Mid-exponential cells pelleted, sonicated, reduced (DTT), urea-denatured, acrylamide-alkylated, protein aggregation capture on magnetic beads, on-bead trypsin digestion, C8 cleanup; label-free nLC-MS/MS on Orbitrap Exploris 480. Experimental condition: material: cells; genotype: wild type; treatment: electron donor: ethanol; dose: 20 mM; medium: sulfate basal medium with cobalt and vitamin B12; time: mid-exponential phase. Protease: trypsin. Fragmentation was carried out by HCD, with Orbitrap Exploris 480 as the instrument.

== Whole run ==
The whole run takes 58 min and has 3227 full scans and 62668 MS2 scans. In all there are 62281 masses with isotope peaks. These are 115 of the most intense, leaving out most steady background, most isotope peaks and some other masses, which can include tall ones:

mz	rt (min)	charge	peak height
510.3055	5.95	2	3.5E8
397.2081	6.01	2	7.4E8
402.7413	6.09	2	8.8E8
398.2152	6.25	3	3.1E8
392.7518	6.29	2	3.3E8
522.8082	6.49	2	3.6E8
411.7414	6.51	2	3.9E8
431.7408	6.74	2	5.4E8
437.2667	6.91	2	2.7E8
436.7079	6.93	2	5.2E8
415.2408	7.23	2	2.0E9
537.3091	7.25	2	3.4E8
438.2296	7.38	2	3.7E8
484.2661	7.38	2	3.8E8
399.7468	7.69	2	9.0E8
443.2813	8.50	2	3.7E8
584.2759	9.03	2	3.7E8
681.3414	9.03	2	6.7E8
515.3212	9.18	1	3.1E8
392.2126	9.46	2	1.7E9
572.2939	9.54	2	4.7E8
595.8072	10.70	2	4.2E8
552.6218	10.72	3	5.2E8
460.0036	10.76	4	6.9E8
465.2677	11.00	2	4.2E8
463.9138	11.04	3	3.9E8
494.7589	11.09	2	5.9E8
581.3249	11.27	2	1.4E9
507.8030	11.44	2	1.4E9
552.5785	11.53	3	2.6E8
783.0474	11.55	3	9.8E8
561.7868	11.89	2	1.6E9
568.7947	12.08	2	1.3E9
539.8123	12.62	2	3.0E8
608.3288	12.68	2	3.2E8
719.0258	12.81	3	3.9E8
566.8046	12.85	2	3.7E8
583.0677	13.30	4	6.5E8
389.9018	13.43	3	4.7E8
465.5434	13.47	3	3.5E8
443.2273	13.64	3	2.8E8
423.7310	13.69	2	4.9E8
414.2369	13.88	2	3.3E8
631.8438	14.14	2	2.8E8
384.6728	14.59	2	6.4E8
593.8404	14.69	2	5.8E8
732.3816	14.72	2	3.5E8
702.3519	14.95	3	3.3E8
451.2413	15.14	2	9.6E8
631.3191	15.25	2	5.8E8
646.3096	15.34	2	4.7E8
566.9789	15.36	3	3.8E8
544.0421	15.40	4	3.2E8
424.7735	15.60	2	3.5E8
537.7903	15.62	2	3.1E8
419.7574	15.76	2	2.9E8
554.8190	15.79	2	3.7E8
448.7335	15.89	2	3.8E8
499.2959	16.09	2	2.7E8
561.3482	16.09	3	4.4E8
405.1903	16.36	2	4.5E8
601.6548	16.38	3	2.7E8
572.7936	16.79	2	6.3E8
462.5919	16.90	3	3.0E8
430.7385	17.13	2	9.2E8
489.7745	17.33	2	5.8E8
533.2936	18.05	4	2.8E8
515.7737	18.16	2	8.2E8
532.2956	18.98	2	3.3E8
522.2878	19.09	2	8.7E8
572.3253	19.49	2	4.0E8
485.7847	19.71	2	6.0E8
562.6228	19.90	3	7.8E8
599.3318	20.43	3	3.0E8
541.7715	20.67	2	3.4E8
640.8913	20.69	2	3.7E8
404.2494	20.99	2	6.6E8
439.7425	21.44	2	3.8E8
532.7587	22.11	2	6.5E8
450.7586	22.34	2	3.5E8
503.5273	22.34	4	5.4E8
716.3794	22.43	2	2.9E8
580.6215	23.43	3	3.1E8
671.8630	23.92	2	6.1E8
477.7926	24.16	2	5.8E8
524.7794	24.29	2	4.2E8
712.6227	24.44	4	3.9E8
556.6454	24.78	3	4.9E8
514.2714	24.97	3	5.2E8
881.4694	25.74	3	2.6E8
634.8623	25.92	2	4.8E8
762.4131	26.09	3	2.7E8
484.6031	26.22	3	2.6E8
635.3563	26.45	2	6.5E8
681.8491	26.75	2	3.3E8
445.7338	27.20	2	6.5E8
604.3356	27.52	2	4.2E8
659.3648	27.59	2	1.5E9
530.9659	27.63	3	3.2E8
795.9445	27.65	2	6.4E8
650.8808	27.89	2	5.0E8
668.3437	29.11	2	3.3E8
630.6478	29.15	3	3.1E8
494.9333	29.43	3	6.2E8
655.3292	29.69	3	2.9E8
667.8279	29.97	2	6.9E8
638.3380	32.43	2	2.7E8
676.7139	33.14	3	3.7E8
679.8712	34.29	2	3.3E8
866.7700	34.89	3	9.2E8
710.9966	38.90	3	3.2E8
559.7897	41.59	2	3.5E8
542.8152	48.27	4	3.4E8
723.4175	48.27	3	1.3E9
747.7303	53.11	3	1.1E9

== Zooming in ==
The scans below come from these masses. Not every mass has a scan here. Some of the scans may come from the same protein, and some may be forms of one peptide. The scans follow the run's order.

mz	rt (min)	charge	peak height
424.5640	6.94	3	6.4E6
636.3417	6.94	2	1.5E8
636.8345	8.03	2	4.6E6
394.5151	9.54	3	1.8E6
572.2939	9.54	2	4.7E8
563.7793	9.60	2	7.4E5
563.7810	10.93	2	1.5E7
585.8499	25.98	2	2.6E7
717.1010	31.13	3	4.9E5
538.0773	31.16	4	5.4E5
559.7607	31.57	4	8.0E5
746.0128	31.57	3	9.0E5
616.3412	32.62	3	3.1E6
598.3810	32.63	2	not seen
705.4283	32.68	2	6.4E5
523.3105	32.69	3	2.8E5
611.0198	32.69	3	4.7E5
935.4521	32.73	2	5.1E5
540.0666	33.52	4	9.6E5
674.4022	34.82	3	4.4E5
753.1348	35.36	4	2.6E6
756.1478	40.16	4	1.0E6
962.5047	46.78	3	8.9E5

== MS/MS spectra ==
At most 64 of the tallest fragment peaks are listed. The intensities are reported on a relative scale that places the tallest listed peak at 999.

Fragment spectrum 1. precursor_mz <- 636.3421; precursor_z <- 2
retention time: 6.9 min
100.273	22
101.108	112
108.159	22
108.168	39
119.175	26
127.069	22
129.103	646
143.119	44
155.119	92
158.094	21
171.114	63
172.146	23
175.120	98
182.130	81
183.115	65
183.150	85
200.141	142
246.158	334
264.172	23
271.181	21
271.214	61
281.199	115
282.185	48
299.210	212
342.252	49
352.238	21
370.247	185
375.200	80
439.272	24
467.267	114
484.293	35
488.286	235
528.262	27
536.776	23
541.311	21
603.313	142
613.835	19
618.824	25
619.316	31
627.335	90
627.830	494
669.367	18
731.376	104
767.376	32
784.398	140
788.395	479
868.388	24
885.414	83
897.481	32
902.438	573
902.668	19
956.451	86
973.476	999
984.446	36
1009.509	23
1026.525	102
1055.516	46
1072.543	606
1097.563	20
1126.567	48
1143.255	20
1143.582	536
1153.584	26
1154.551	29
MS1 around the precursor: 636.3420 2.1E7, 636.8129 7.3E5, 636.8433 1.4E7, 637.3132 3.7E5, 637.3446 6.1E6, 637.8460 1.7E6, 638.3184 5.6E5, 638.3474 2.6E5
Peptide: KAVANGQDIEAR (prob. 99%)
Fragment assignments: 101.108 (a1) | 143.119 (internal AV-CO) | 158.094 (y1-NH3) | 171.114 (internal AV) | 172.146 (a2) | 175.120 (y1) | 182.130 (b2-H2O) | 183.115 (b2-NH3) | 200.141 (b2) | 246.158 (y2) | 271.214 (a3) | 281.199 (b3-H2O) | 282.185 (b3-NH3) | 299.210 (b3) | 342.252 (a4) | 352.238 (b4-H2O) | 370.247 (b4) | 375.200 (y3) | 467.267 (b5-NH3) | 484.293 (b5) | 488.286 (y4) | 528.262 (y10-NH3++) | 536.776 (y10++) | 541.311 (b6) | 603.313 (y5) | 627.335 (p-H2O++) | 627.830 (p-NH3++) | 669.367 (b7) | 731.376 (y6) | 767.376 (b8-NH3) | 784.398 (b8) | 788.395 (y7) | 885.414 (y8-NH3) | 897.481 (b9) | 902.438 (y8) | 956.451 (y9-NH3) | 973.476 (y9) | 1009.509 (b10-NH3) | 1026.525 (b10) | 1055.516 (y10-NH3) | 1072.543 (y10) | 1097.563 (b11) | 1143.582 (y11)

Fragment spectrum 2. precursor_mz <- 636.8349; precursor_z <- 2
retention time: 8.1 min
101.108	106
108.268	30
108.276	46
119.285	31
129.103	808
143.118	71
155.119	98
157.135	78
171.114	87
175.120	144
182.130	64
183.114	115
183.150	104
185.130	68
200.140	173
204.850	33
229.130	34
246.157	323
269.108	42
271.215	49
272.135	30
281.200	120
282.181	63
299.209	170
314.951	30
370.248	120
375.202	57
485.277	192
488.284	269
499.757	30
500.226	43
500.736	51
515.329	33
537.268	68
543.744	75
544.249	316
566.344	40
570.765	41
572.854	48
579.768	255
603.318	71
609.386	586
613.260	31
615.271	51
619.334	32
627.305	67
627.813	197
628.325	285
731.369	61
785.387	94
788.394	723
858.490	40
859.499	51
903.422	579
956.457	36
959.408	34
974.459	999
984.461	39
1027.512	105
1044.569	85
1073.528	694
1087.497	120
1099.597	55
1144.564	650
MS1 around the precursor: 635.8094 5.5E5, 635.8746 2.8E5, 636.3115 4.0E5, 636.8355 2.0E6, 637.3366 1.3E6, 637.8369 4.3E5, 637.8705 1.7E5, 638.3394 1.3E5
Relative to scan 1, the neutral mass is about 0.99 Da heavier. The peaks in common include scan 1's b4, y1, y2, y3, y4, y5, y6 and y7. Moved by the same mass: that scan's b5 to 485.277, b8 to 785.387, b10 to 1027.512, y8 to 903.422, y9 to 974.459.
Peptide: KAVAN[Deamidated]GQDIEAR (prob. 99%)
Fragment assignments: 101.108 (a1) | 143.118 (internal AV-CO) | 171.114 (internal AV) | 175.120 (y1) | 182.130 (b2-H2O) | 183.114 (b2-NH3) | 200.140 (b2) | 229.130 (y2-NH3) | 246.157 (y2) | 271.215 (a3) | 281.200 (b3-H2O) | 282.181 (b3-NH3) | 299.209 (b3) | 370.248 (b4) | 375.202 (y3) | 485.277 (b5) | 488.284 (y4) | 537.268 (y10++) | 603.318 (y5) | 628.325 (p-NH3++) | 731.369 (y6) | 785.387 (b8) | 788.394 (y7) | 903.422 (y8) | 956.457 (y9-H2O) | 974.459 (y9) | 1027.512 (b10) | 1073.528 (y10) | 1144.564 (y11)

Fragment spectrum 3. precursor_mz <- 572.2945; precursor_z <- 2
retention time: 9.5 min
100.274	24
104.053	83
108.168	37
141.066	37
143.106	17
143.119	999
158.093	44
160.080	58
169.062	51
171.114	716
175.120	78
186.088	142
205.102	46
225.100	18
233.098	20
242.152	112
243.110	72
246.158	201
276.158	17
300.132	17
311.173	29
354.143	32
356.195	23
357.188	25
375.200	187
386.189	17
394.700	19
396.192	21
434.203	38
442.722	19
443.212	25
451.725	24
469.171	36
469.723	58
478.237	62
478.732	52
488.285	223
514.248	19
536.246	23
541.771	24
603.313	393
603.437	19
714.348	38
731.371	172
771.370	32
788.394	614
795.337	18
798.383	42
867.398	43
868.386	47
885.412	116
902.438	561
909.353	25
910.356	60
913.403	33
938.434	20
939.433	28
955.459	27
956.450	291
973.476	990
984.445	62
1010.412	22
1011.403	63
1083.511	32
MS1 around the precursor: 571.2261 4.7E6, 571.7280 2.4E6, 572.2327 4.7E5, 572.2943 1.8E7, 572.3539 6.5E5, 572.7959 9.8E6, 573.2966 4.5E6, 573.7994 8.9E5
Against scan 1, the neutral mass is about 128.10 Da lighter. Shared peaks include scan 1's y2, y3, y4, y5, y6, y7, y8 and y9. Moved by the same mass: scan 1's b3 to 171.114 (b2 here), b4 to 242.152 (b3 here), b5 to 356.195 (b4 here).
Peptide: AVANGQDIEAR (prob. 99%)
Fragment assignments: 143.119 (a2) | 158.093 (y1-NH3) | 171.114 (b2) | 175.120 (y1) | 186.088 (internal AN) | 242.152 (b3) | 243.110 (internal ANG) | 246.158 (y2) | 300.132 (internal NGQ) | 356.195 (b4) | 357.188 (y3-H2O) | 375.200 (y3) | 386.189 (y7-NH3++) | 394.700 (y7++) | 396.192 (b5-NH3) | 442.722 (y8-H2O++) | 443.212 (y8-NH3++) | 451.725 (y8++) | 478.237 (y9-H2O++) | 478.732 (y9-NH3++) | 488.285 (y4) | 603.313 (y5) | 714.348 (y6-NH3) | 731.371 (y6) | 771.370 (y7-NH3) | 788.394 (y7) | 885.412 (y8-NH3) | 902.438 (y8) | 955.459 (y9-H2O) | 956.450 (y9-NH3) | 973.476 (y9)

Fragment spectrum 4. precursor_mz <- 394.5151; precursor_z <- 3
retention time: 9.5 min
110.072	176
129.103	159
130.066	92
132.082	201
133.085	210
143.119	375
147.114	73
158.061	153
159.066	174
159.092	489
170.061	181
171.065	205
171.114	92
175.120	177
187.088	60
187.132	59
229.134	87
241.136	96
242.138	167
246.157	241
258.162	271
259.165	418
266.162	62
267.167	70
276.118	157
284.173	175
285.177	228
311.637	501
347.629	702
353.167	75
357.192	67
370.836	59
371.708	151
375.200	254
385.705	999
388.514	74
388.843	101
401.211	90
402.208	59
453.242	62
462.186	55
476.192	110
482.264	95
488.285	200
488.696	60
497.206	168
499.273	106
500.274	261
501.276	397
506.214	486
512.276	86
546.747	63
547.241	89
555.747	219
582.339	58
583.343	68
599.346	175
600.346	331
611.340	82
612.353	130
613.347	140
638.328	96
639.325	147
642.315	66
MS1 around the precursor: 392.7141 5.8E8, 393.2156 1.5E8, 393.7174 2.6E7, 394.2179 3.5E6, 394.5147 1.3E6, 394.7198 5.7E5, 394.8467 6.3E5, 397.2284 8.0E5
Relative to scan 3, the neutral mass is about 37.95 Da heavier. Recurring here: that scan's b2, y1, y2, y3 and y4.
Peptide: AVANGQDIEAR with a calcium ion in place of two protons (+37.947 Da); the site is not settled (prob. 90%)
Fragment assignments: 143.119 (a2) | 171.114 (b2) | 175.120 (y1) | 229.134 (y2-NH3) | 246.157 (y2) | 357.192 (y3-H2O) | 370.836 (y10+++) | 375.200 (y3) | 388.514 (p-H2O+++) | 462.186 (y8-NH3++) | 488.285 (y4) | 497.206 (y9-H2O++) | 506.214 (y9++) | 546.747 (y10-H2O++) | 547.241 (y10-NH3++) | 555.747 (y10++)

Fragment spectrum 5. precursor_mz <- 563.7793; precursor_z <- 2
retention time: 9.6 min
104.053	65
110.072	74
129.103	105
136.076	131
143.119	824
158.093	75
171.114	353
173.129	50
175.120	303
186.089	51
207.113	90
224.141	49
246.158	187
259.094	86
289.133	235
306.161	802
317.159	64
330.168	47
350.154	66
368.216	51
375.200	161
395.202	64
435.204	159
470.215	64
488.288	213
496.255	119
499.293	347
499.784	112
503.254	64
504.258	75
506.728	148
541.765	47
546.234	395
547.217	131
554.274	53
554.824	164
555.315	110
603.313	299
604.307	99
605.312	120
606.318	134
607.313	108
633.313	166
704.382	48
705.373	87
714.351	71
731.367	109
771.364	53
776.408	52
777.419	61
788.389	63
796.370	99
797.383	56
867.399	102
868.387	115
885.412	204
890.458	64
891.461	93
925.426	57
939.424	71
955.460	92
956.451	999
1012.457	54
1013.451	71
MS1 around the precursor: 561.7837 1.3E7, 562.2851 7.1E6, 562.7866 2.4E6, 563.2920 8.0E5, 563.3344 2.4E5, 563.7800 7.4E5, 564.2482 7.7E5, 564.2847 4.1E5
Relative to scan 3, this peptide measures about 17.03 Da lighter. Shared peaks include scan 3's b2, y1, y2, y3, y4, y5, y6 and y7. Moved by the same mass: that scan's y8 to 885.412, y9 to 956.451.
Peptide: AVAN[Ammonia-loss]GQDIEAR (prob. 70%)
Fragment assignments: 143.119 (a2) | 158.093 (y1-NH3) | 171.114 (b2) | 175.120 (y1) | 186.089 (internal GQ) | 224.141 (b3-H2O) | 246.158 (y2) | 375.200 (y3) | 470.215 (y9-NH3++) | 488.288 (y4) | 603.313 (y5) | 714.351 (y6-NH3) | 731.367 (y6) | 771.364 (y7-NH3) | 788.389 (y7) | 867.399 (y8-H2O) | 868.387 (y8-NH3) | 885.412 (y8) | 939.424 (y9-NH3) | 956.451 (y9)

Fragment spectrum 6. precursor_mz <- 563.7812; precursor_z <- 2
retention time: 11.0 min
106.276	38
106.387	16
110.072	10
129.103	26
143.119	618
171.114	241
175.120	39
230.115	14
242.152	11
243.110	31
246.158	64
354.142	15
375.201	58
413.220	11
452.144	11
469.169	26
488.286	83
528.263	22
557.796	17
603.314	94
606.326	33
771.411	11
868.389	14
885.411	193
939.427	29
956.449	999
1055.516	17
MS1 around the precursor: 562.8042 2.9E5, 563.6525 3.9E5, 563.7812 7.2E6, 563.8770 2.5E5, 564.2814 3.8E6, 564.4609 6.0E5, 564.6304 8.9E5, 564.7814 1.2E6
Peptide: AVANGQ[Ammonia-loss]DIEAR (prob. 50%); else AVAN[Ammonia-loss]GQDIEAR (prob. 25%)
Too few site-determining ions to place the modification firmly.
Fragment assignments (best match): 143.119 (a2) | 171.114 (b2) | 175.120 (y1) | 242.152 (b3) | 243.110 (internal ANG) | 246.158 (y2) | 354.142 (internal ANGQ[Ammonia-loss]) | 375.201 (y3) | 413.220 (b5) | 488.286 (y4) | 528.263 (y10++) | 603.314 (y5) | 868.389 (y8-NH3) | 885.411 (y8) | 939.427 (y9-NH3) | 956.449 (y9) | 1055.516 (y10)

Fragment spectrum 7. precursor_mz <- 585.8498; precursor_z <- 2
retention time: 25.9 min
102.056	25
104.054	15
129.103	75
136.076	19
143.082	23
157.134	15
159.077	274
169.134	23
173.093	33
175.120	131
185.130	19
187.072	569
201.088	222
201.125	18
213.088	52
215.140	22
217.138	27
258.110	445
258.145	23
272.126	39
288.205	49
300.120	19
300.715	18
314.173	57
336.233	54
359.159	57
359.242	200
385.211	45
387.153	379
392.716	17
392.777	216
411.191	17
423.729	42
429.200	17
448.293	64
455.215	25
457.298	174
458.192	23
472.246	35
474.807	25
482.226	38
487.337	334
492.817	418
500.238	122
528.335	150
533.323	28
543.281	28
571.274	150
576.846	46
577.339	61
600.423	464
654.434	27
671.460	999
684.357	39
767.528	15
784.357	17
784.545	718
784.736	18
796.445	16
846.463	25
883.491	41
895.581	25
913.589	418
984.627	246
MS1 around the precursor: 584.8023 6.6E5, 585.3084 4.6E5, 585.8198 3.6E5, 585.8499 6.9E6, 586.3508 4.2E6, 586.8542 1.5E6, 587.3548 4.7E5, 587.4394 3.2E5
Peptide: DAAELALKAIR (prob. 99%)
Fragment assignments: 102.056 (imm E) | 143.082 (internal AA) | 157.134 (internal LA-CO) | 159.077 (a2) | 173.093 (internal AE-CO) | 175.120 (y1) | 185.130 (internal LA) | 187.072 (b2) | 201.088 (internal AE) | 258.110 (b3) | 272.126 (internal AAE) | 288.205 (y2) | 300.715 (y5++) | 314.173 (internal AEL) | 336.233 (y6++) | 359.159 (a4) | 359.242 (y3) | 385.211 (internal AAEL) | 387.153 (b4) | 392.777 (y7++) | 448.293 (y8-H2O++) | 457.298 (y8++) | 472.246 (a5) | 482.226 (b5-H2O) | 487.337 (y4) | 492.817 (y9++) | 500.238 (b5) | 528.335 (y10++) | 543.281 (a6) | 571.274 (b6) | 576.846 (p-H2O++) | 577.339 (p-NH3++) | 600.423 (y5) | 654.434 (y6-NH3) | 671.460 (y6) | 684.357 (b7) | 784.545 (y7) | 883.491 (b9) | 895.581 (y8-H2O) | 913.589 (y8) | 984.627 (y9)

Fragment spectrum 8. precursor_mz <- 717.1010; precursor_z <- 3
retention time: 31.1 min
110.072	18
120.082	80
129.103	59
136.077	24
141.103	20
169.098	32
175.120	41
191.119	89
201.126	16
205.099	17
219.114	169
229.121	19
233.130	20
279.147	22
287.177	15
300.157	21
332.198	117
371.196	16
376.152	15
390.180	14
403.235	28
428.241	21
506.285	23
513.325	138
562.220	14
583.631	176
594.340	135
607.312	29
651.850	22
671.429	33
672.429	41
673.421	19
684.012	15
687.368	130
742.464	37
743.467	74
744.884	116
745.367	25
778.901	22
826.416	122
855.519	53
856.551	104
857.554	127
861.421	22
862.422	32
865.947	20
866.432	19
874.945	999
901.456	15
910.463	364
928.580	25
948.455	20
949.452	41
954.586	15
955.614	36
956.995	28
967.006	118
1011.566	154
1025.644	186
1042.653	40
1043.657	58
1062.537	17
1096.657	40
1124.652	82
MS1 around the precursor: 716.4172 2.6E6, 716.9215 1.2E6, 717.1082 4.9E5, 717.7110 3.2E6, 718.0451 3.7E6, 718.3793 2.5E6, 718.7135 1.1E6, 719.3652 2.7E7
Peptide: AIRQLSADVGIPAGLIELGKK (prob. 90%)
Fragment assignments: 129.103 (y1-H2O) | 428.241 (b8++) | 506.285 (b10++) | 513.325 (y10++) | 857.554 (y8) | 1011.566 (b10) | 1025.644 (y10) | 1096.657 (a11) | 1124.652 (b11)

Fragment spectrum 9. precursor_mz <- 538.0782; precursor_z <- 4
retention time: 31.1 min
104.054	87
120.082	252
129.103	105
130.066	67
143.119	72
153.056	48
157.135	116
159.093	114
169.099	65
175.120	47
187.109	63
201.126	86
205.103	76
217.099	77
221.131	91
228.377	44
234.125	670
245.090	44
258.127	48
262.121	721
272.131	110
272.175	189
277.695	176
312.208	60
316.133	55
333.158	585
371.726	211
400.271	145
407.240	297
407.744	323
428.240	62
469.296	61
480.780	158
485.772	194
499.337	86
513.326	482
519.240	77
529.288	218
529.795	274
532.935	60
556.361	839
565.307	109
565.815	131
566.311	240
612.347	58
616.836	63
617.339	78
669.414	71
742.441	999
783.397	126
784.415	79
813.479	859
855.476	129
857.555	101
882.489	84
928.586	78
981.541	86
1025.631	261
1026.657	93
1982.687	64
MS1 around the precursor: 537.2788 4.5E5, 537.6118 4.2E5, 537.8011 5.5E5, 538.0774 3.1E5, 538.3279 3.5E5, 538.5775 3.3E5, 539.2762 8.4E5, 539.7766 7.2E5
Same neutral mass as scan 8, at another charge and at about the same time. Recurring here: scan 8's b8++, y8, y10 and y10++.
Peptide: AIRQLSADVGIPAGLIELGKK (prob. 90%)
Fragment assignments: 129.103 (y1-H2O) | 157.135 (a2) | 428.240 (b8++) | 469.296 (b4) | 513.326 (y10++) | 556.361 (y5-H2O) | 669.414 (b6) | 855.476 (b8) | 857.555 (y8) | 928.586 (y9) | 1025.631 (y10)

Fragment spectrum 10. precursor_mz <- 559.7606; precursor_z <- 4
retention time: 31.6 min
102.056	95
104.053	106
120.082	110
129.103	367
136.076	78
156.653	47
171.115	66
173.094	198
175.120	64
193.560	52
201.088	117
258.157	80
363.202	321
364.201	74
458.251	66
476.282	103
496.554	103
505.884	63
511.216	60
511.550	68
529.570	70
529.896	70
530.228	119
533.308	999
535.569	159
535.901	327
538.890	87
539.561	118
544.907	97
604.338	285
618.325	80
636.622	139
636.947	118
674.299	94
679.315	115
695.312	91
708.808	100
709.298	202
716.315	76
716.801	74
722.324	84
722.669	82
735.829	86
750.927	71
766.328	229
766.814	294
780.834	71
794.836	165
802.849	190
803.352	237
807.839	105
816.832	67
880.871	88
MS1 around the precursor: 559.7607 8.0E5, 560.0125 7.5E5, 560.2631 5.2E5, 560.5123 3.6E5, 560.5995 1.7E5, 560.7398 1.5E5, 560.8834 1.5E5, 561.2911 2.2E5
Peptide: AEKFAAMAEIMGENTAGLSTR, carrying a calcium ion in place of two protons (+37.947 Da) at an undetermined site (prob. 90%)
Fragment assignments: 102.056 (imm E) | 104.053 (imm M) | 120.082 (imm F) | 171.115 (internal GL) | 173.094 (a2) | 175.120 (y1) | 201.088 (b2) | 258.157 (y2-H2O) | 363.202 (y3) | 476.282 (y4) | 533.308 (y5) | 604.338 (y6) | 618.325 (b6) | 679.315 (y19+++) | 708.808 (y13++) | 709.298 (b13++) | 722.324 (y20+++) | 766.328 (b14++) | 807.839 (b15-H2O++) | 816.832 (b15++) | 880.871 (b17++)

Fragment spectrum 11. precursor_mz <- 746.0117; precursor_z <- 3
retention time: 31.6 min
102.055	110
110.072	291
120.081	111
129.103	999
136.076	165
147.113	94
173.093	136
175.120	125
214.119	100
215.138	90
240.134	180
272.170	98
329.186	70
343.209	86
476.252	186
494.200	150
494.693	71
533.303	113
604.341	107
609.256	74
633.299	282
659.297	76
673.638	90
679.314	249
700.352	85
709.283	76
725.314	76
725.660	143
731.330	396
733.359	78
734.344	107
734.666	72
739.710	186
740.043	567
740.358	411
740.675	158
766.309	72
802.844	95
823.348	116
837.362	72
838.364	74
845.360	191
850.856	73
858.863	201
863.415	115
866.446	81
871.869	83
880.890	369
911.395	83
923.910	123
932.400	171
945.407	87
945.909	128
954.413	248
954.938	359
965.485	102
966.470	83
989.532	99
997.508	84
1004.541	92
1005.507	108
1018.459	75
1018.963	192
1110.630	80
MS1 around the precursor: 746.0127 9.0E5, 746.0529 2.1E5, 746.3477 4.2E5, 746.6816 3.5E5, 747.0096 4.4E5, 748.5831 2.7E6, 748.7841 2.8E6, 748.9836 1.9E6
The same neutral mass as scan 10, in a different charge state and at about the same time. Shared peaks include that scan's b13++, y1, y5, y6 and y19+++.
Peptide: AEKFAAMAEIMGENTAGLSTR + a calcium ion in place of two protons (+37.947 Da) (site open) (prob. 90%)
Fragment assignments: 102.055 (imm E) | 120.081 (imm F) | 173.093 (a2) | 175.120 (y1) | 329.186 (b3) | 476.252 (b4) | 494.200 (b9++) | 533.303 (y5) | 604.341 (y6) | 679.314 (y19+++) | 709.283 (b13++) | 766.309 (b14++) | 845.360 (y16++) | 871.869 (b17-H2O++) | 880.890 (y17++) | 945.407 (y18-H2O++) | 945.909 (y18-NH3++) | 954.413 (y18++) | 1005.507 (y10) | 1018.459 (y19++)

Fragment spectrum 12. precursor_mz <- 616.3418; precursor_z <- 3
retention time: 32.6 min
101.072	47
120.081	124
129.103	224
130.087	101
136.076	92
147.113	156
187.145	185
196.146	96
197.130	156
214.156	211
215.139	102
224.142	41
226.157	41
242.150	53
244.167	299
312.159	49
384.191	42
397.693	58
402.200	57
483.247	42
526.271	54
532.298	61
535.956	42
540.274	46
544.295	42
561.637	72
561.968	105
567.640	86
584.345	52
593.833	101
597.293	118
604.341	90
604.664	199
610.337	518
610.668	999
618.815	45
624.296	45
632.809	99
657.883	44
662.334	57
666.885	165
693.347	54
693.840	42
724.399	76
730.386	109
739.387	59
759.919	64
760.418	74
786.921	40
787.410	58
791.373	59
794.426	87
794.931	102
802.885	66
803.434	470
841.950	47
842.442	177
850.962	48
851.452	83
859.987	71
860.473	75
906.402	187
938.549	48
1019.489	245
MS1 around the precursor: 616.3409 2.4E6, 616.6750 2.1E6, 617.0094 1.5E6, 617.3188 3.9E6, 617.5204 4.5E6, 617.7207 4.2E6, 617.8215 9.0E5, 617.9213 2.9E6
Peptide: none found

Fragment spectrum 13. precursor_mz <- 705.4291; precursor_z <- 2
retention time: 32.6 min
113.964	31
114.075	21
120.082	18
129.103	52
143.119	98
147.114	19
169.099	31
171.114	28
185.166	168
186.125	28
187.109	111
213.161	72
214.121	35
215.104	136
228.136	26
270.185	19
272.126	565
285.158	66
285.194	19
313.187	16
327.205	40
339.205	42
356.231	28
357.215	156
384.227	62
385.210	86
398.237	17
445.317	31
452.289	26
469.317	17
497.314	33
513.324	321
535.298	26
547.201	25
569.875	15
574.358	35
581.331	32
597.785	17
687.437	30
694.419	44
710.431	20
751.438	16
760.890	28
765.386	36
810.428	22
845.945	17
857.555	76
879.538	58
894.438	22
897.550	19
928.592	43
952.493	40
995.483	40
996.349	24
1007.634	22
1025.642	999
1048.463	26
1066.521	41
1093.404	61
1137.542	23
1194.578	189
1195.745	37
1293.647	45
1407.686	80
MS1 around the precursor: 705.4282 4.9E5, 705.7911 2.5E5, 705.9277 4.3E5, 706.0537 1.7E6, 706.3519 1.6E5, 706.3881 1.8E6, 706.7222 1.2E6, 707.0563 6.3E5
Compared with scan 8, the neutral mass is about 739.44 Da lighter. The peaks in common include scan 8's y8, y10 and y10++. Moved by the same mass: that scan's b10 to 272.126 (b3 here), b11 to 385.210 (b4 here).
Peptide: DVGIPAGLIELGKK (prob. 99%)
Fragment assignments: 129.103 (y1-H2O) | 143.119 (internal GI-CO) | 147.114 (y1) | 169.099 (internal PA) | 171.114 (internal GI) | 186.125 (internal GK) | 187.109 (a2) | 215.104 (b2) | 270.185 (internal VGI) | 272.126 (b3) | 339.205 (internal GIPA) | 357.215 (a4) | 385.210 (b4) | 445.317 (y4) | 452.289 (internal PAGLI) | 513.324 (y10++) | 535.298 (b6-H2O) | 569.875 (y11++) | 574.358 (y5) | 581.331 (internal PAGLIE) | 687.437 (y6) | 857.555 (y8) | 928.592 (y9) | 1007.634 (y10-H2O) | 1025.642 (y10) | 1195.745 (y12)

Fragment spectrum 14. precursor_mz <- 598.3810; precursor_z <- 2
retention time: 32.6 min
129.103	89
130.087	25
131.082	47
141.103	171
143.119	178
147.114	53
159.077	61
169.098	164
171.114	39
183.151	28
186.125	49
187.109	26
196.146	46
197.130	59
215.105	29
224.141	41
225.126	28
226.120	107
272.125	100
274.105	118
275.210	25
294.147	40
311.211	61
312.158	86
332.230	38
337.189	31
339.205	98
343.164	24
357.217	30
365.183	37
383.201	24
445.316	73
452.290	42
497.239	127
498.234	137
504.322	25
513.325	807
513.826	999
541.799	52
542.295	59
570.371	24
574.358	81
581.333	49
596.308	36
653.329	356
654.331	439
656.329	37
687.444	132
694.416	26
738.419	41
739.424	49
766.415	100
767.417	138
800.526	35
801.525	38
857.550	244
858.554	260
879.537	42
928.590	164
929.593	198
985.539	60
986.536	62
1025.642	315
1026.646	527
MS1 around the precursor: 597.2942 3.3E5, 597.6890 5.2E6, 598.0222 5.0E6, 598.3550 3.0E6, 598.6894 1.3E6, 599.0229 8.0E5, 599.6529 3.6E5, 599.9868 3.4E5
Relative to scan 13, this peptide measures about 214.10 Da lighter. The peaks in common include that scan's y1, y4, y5, y6, y8, y9, y10 and y10++. Moved by the same mass: that scan's b4 to 171.114 (b2 here).
Peptide: GIPAGLIELGKK (prob. 99%)
Fragment assignments: 129.103 (y1-H2O) | 130.087 (y1-NH3) | 143.119 (a2) | 147.114 (y1) | 171.114 (b2) | 226.120 (internal PAG) | 275.210 (y2) | 311.211 (a4) | 332.230 (y3) | 339.205 (b4) | 445.316 (y4) | 452.290 (internal PAGLI) | 504.322 (y10-H2O++) | 513.325 (y10++) | 513.826 (y10++ isotope) | 574.358 (y5) | 581.333 (internal PAGLIE) | 687.444 (y6) | 800.526 (y7) | 857.550 (y8) | 858.554 (y8 isotope) | 928.590 (y9) | 1025.642 (y10)

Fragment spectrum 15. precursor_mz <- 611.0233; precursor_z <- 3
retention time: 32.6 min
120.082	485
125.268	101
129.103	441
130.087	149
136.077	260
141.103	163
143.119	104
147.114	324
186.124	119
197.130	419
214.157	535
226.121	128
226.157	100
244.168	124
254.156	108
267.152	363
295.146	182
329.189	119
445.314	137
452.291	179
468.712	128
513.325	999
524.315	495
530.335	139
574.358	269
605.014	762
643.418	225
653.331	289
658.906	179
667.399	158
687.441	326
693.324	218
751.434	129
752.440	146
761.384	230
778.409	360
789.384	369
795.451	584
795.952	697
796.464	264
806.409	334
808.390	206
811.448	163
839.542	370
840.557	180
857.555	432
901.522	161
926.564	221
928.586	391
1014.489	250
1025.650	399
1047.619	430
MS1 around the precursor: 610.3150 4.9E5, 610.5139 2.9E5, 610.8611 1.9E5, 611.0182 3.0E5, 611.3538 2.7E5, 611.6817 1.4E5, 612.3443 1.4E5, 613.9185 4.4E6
Compared with scan 8, the neutral mass is about 318.23 Da lighter. Recurring here: that scan's y8, y10 and y10++. Shifted by that mass: that scan's b10 to 693.324 (b7 here), b11 to 806.409 (b8 here).
Peptide: QLSADVGIPAGLIELGKK and a sodium ion in place of a proton (+21.982 Da), position not fixed by the fragments (prob. 90%)
Fragment assignments: 129.103 (y1-H2O) | 130.087 (y1-NH3) | 147.114 (y1) | 186.124 (internal GK) | 214.157 (a2) | 226.121 (internal PAG) | 329.189 (b3) | 445.314 (y4) | 452.291 (internal PAGLI) | 513.325 (y10++) | 574.358 (y5) | 605.014 (p-H2O+++) | 687.441 (y6) | 693.324 (b7) | 778.409 (a8) | 789.384 (b8-NH3) | 795.451 (y16++) | 795.952 (y16++ isotope) | 806.409 (b8) | 839.542 (y8-H2O) | 857.555 (y8) | 928.586 (y9) | 1014.489 (b11-NH3) | 1025.650 (y10)

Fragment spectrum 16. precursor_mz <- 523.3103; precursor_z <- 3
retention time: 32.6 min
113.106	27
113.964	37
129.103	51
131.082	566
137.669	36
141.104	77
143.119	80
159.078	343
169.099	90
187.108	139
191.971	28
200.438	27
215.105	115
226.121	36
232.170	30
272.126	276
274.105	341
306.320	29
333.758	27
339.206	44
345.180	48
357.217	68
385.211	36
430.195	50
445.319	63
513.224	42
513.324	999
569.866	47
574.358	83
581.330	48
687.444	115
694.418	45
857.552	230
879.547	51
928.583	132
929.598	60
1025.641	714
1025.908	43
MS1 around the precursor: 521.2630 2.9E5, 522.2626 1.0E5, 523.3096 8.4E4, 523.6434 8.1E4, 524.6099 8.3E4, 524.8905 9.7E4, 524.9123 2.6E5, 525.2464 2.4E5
Relative to scan 13, the neutral mass is about 158.07 Da heavier. The two peak together, so the shorter may have broken off the longer in the ion source. The peaks in common include that scan's y4, y5, y6, y8, y9, y10, y10++ and y11++. Shifted by that mass: scan 13's b3 to 430.195 (b5 here).
Peptide: SADVGIPAGLIELGKK (prob. 99%)
Fragment assignments: 129.103 (y1-H2O) | 131.082 (a2) | 141.104 (internal PA-CO) | 159.078 (b2) | 169.099 (internal PA) | 187.108 (internal DV-CO) | 215.105 (internal DV) | 226.121 (internal PAG) | 272.126 (internal DVG) | 274.105 (b3) | 339.206 (internal GIPA) | 385.211 (internal DVGI) | 430.195 (b5) | 445.319 (y4) | 513.324 (y10++) | 569.866 (y11++) | 574.358 (y5) | 581.330 (internal PAGLIE) | 687.444 (y6) | 857.552 (y8) | 928.583 (y9) | 1025.641 (y10)

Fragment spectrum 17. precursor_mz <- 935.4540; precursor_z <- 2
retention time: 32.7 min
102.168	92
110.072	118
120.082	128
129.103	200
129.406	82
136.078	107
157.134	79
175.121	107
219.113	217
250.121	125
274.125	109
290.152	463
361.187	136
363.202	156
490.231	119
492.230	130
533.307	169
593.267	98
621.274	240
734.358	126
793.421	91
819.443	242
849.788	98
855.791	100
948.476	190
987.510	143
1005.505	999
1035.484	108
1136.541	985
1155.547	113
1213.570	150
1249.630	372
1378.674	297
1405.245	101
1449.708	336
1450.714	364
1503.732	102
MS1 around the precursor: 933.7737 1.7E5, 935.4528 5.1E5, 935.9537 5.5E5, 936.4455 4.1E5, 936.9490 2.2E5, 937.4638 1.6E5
Compared with scan 11, the neutral mass is about 366.12 Da lighter. Shared peaks include scan 11's y1, y5 and y10.
Peptide: FAAMAEIMGENTAGLSTR (prob. 99%)
Fragment assignments: 120.082 (imm F) | 175.121 (y1) | 219.113 (b2) | 274.125 (internal AAM) | 290.152 (b3) | 363.202 (y3) | 492.230 (b5) | 533.307 (y5) | 621.274 (b6) | 734.358 (b7) | 819.443 (y8) | 948.476 (y9) | 1005.505 (y10) | 1136.541 (y11) | 1249.630 (y12) | 1378.674 (y13) | 1449.708 (y14) | 1450.714 (y14 isotope)

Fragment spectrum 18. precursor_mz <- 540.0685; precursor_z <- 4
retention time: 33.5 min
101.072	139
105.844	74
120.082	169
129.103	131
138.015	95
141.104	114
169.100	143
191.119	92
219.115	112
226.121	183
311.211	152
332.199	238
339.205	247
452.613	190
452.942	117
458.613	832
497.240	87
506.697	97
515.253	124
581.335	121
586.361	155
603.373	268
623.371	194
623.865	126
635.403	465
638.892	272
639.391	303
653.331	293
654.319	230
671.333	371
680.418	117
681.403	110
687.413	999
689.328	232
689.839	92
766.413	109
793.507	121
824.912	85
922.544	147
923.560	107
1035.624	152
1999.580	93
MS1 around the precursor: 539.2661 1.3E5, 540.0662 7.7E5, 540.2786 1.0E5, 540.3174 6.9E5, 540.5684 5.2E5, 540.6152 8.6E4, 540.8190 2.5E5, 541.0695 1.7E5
Peptide: QLSADVGIPAGLIELGKKYGK (prob. 90%)
Fragment assignments: 101.072 (a1) | 129.103 (y1-H2O) | 141.104 (internal PA-CO) | 169.100 (internal PA) | 226.121 (internal PAG) | 332.199 (y6-NH3++) | 339.205 (internal GIPA) | 458.613 (y13+++) | 497.240 (b5-H2O) | 515.253 (b5) | 581.335 (internal PAGLIE) | 603.373 (y11++) | 638.892 (y12++) | 639.391 (y12++ isotope) | 653.331 (b7-H2O) | 654.319 (b7-NH3) | 671.333 (b7) | 680.418 (y6) | 687.413 (y13++) | 766.413 (b8-H2O) | 793.507 (y7) | 922.544 (y8) | 1035.624 (y9)

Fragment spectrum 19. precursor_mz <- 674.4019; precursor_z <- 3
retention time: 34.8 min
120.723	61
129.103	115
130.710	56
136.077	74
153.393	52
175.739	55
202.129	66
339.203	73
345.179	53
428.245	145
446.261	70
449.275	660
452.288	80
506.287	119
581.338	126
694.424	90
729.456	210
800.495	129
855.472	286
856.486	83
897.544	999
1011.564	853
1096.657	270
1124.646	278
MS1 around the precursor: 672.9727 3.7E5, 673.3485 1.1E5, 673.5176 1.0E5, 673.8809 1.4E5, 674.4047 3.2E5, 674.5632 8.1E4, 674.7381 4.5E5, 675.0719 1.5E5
Against scan 8, the neutral mass is about 128.10 Da lighter. The peaks in common include scan 8's b8++, b10, b10++ and b11. Moved by the same mass, divided by the ion's charge: that scan's y8 to 729.456 (y7 here), y10 to 897.544 (y9 here), y10++ to 449.275 (y9++ here).
Peptide: AIRQLSADVGIPAGLIELGK (prob. 90%)
Fragment assignments: 129.103 (y1-H2O) | 339.203 (internal GIPA) | 428.245 (b8++) | 446.261 (y4) | 449.275 (y9++) | 452.288 (internal PAGLI) | 506.287 (b10++) | 729.456 (y7) | 800.495 (y8) | 855.472 (b8) | 897.544 (y9) | 1011.564 (b10) | 1096.657 (a11) | 1124.646 (b11)

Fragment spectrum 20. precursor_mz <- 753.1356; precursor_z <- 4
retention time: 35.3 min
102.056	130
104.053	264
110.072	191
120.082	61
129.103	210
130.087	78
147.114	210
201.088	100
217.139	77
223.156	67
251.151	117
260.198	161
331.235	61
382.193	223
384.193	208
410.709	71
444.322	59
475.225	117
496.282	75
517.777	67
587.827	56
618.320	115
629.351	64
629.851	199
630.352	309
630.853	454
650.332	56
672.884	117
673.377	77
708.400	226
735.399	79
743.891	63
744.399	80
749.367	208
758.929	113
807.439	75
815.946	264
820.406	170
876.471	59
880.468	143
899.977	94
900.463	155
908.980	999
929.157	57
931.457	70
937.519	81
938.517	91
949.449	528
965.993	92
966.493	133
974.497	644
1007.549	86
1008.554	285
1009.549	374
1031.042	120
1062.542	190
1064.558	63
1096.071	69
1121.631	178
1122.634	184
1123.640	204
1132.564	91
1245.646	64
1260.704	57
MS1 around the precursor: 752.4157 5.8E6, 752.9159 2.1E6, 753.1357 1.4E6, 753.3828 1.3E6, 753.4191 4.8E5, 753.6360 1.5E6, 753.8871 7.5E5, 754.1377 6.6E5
Peptide: AEKFAAMAEIMGENTAGLSTRDAAELALK (prob. 99%)
Fragment assignments: 102.056 (imm E) | 104.053 (imm M) | 120.082 (imm F) | 129.103 (y1-H2O) | 130.087 (y1-NH3) | 147.114 (y1) | 201.088 (b2) | 260.198 (y2) | 331.235 (y3) | 410.709 (b8++) | 444.322 (y4) | 475.225 (b9++) | 587.827 (y11++) | 618.320 (b6) | 672.884 (y13++) | 708.400 (y14++) | 749.367 (b7) | 758.929 (y15++) | 807.439 (y16-NH3++) | 815.946 (y16++) | 820.406 (b8) | 880.468 (y17++) | 899.977 (y18-H2O++) | 900.463 (y18-NH3++) | 908.980 (y18++) | 949.449 (b9) | 965.993 (y19-NH3++) | 966.493 (y19-NH3++ isotope) | 974.497 (y19++) | 1031.042 (y20++) | 1062.542 (b10)

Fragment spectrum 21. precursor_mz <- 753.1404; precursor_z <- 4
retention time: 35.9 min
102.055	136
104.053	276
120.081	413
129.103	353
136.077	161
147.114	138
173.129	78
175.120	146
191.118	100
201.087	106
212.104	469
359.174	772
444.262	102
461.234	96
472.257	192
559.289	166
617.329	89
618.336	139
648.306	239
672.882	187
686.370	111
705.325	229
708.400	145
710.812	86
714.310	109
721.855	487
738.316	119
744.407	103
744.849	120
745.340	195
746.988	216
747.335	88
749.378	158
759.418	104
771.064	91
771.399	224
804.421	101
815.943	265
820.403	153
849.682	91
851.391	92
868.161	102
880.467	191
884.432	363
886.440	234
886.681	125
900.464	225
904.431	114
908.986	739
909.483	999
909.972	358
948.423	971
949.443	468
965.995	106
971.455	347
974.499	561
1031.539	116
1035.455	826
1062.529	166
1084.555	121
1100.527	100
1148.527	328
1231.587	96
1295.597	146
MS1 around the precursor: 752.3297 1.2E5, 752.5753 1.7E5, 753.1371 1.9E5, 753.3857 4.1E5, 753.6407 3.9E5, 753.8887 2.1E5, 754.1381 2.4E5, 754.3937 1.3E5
The same precursor as scan 20. Recurring here: scan 20's b10, y1, y13++, y14++, y16++, y17++, y18++ and y19++.
Peptide: AEKFAAMAEIMGENTAGLSTRDAAELALK (prob. 90%)
Fragment assignments: 102.055 (imm E) | 104.053 (imm M) | 120.081 (imm F) | 129.103 (y1-H2O) | 147.114 (y1) | 201.087 (b2) | 618.336 (b6) | 672.882 (y13++) | 708.400 (y14++) | 747.335 (b14++) | 749.378 (b7) | 815.943 (y16++) | 820.403 (b8) | 880.467 (y17++) | 900.464 (y18-NH3++) | 908.986 (y18++) | 909.483 (y18++ isotope) | 949.443 (b9) | 965.995 (y19-NH3++) | 974.499 (y19++) | 1062.529 (b10)

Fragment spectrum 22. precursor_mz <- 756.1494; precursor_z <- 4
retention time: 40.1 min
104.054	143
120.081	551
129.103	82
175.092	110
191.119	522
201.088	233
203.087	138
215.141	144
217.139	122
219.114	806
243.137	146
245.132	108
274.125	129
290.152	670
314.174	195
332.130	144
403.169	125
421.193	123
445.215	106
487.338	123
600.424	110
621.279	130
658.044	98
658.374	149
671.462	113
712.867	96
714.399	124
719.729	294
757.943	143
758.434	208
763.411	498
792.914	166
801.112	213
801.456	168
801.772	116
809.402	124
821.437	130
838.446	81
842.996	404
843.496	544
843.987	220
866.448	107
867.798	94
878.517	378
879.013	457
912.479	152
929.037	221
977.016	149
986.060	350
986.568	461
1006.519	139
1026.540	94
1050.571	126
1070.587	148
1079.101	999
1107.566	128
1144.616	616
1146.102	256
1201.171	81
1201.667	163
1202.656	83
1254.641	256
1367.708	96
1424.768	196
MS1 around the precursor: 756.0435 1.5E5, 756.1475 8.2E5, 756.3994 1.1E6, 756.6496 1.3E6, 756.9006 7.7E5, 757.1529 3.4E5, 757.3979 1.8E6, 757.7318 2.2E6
Against scan 17, the neutral mass is about 1151.68 Da heavier. Shared peaks include scan 17's b2, b3 and b6.
Peptide: FAAMAEIMGENTAGLSTRDAAELALKAIR (prob. 99%)
Fragment assignments: 104.054 (imm M) | 120.081 (imm F) | 175.092 (internal AM-CO) | 191.119 (a2) | 201.088 (internal AE) | 203.087 (internal AM) | 215.141 (internal EI-CO) | 217.139 (internal IM-CO) | 219.114 (b2) | 243.137 (internal EI) | 245.132 (internal IM) | 274.125 (internal AAM) | 290.152 (b3) | 314.174 (internal AEI) | 332.130 (internal MAE) | 403.169 (internal AMAE) | 421.193 (b4) | 445.215 (internal MAEI) | 487.338 (y4) | 600.424 (y5) | 621.279 (b6) | 671.462 (y6) | 719.729 (y21+++) | 757.943 (y14++) | 763.411 (y22+++) | 801.112 (y23+++) | 842.996 (y16++) | 843.496 (y16++ isotope) | 867.798 (y25+++) | 878.517 (y17++) | 879.013 (y17++ isotope) | 929.037 (y18++) | 986.060 (y19++) | 986.568 (y19++ isotope) | 1050.571 (y20++) | 1070.587 (y21-NH3++) | 1079.101 (y21++) | 1144.616 (y22++) | 1201.171 (y23++) | 1201.667 (y23++ isotope) | 1367.708 (b27++)

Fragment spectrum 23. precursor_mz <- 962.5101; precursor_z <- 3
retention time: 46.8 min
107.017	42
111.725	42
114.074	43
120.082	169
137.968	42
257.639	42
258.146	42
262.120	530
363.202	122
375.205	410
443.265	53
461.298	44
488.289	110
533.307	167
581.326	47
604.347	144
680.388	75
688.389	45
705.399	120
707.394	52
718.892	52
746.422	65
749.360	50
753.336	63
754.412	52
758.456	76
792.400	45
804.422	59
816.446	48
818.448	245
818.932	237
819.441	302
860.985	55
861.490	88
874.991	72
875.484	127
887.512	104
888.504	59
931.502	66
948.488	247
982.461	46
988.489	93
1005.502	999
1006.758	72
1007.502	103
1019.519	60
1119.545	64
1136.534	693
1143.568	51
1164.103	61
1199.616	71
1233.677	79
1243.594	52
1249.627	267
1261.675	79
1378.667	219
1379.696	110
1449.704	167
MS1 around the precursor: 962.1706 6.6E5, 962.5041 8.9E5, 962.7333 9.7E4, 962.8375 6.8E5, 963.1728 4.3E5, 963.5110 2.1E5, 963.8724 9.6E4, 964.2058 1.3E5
Peptide: FNLIAKAEKFAAMAEIMGENTAGLSTR via the M+1 peak (prob. 90%)
Fragment assignments: 120.082 (imm F) | 258.146 (y5-H2O++) | 262.120 (b2) | 363.202 (y3) | 375.205 (b3) | 488.289 (b4) | 533.307 (y5) | 604.347 (y6) | 705.399 (y7) | 758.456 (b7) | 818.448 (b15++) | 819.441 (y8) | 874.991 (b16++) | 887.512 (b8) | 931.502 (b17-H2O++) | 948.488 (y9) | 988.489 (y10-NH3) | 1005.502 (y10) | 1136.534 (y11) | 1233.677 (b11) | 1249.627 (y12) | 1261.675 (b24++) | 1378.667 (y13) | 1449.704 (y14)

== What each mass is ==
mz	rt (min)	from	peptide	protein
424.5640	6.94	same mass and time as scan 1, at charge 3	KAVANGQDIEAR	L-threonine dehydrogenase (A0A4P6HFU0)
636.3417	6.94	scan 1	KAVANGQDIEAR	L-threonine dehydrogenase (A0A4P6HFU0)
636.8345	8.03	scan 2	KAVAN[Deamidated]GQDIEAR	L-threonine dehydrogenase (A0A4P6HFU0)
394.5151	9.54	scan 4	AVANGQDIEAR plus a calcium ion in place of two protons (+37.947 Da), site not determined	L-threonine dehydrogenase (A0A4P6HFU0)
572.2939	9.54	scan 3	AVANGQDIEAR	L-threonine dehydrogenase (A0A4P6HFU0)
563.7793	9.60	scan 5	AVAN[Ammonia-loss]GQDIEAR (uncertain)	L-threonine dehydrogenase (A0A4P6HFU0), if the peptide is right
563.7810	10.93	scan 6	AVANGQ[Ammonia-loss]DIEAR (only a guess)	L-threonine dehydrogenase (A0A4P6HFU0), if the peptide is right
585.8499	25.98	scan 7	DAAELALKAIR	L-threonine dehydrogenase (A0A4P6HFU0)
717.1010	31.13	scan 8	AIRQLSADVGIPAGLIELGKK	L-threonine dehydrogenase (A0A4P6HFU0)
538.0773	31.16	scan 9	AIRQLSADVGIPAGLIELGKK	L-threonine dehydrogenase (A0A4P6HFU0)
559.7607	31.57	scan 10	AEKFAAMAEIMGENTAGLSTR and a calcium ion in place of two protons (+37.947 Da), position not fixed by the fragments	L-threonine dehydrogenase (A0A4P6HFU0)
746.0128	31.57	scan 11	AEKFAAMAEIMGENTAGLSTR + a calcium ion in place of two protons (+37.947 Da) (site open)	L-threonine dehydrogenase (A0A4P6HFU0)
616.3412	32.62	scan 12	unknown	-
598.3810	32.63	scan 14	GIPAGLIELGKK	L-threonine dehydrogenase (A0A4P6HFU0)
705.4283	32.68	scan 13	DVGIPAGLIELGKK	L-threonine dehydrogenase (A0A4P6HFU0)
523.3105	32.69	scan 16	SADVGIPAGLIELGKK	L-threonine dehydrogenase (A0A4P6HFU0)
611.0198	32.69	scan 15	QLSADVGIPAGLIELGKK with a sodium ion in place of a proton (+21.982 Da); the site is not settled	L-threonine dehydrogenase (A0A4P6HFU0)
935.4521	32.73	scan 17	FAAMAEIMGENTAGLSTR	L-threonine dehydrogenase (A0A4P6HFU0)
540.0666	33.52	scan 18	QLSADVGIPAGLIELGKKYGK	L-threonine dehydrogenase (A0A4P6HFU0)
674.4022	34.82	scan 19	AIRQLSADVGIPAGLIELGK	L-threonine dehydrogenase (A0A4P6HFU0)
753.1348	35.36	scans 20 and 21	AEKFAAMAEIMGENTAGLSTRDAAELALK	L-threonine dehydrogenase (A0A4P6HFU0)
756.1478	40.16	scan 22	FAAMAEIMGENTAGLSTRDAAELALKAIR	L-threonine dehydrogenase (A0A4P6HFU0)
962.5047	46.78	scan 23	FNLIAKAEKFAAMAEIMGENTAGLSTR via the M+1 peak	L-threonine dehydrogenase (A0A4P6HFU0)

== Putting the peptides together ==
- Scans 1, 2, 3, 4, 7, 8, 9, 10, 11, 13, 14, 15, 16, 17, 18, 19, 20, 21, 22 and 23: 15 peptides of L-threonine dehydrogenase (C3Y92_00550, A0A4P6HFU0, Solidesulfovibrio carbinolicus). These scans cover residues 233-244 and 295-353 of its 393 residues. Scans 5 and 6 may belong here too.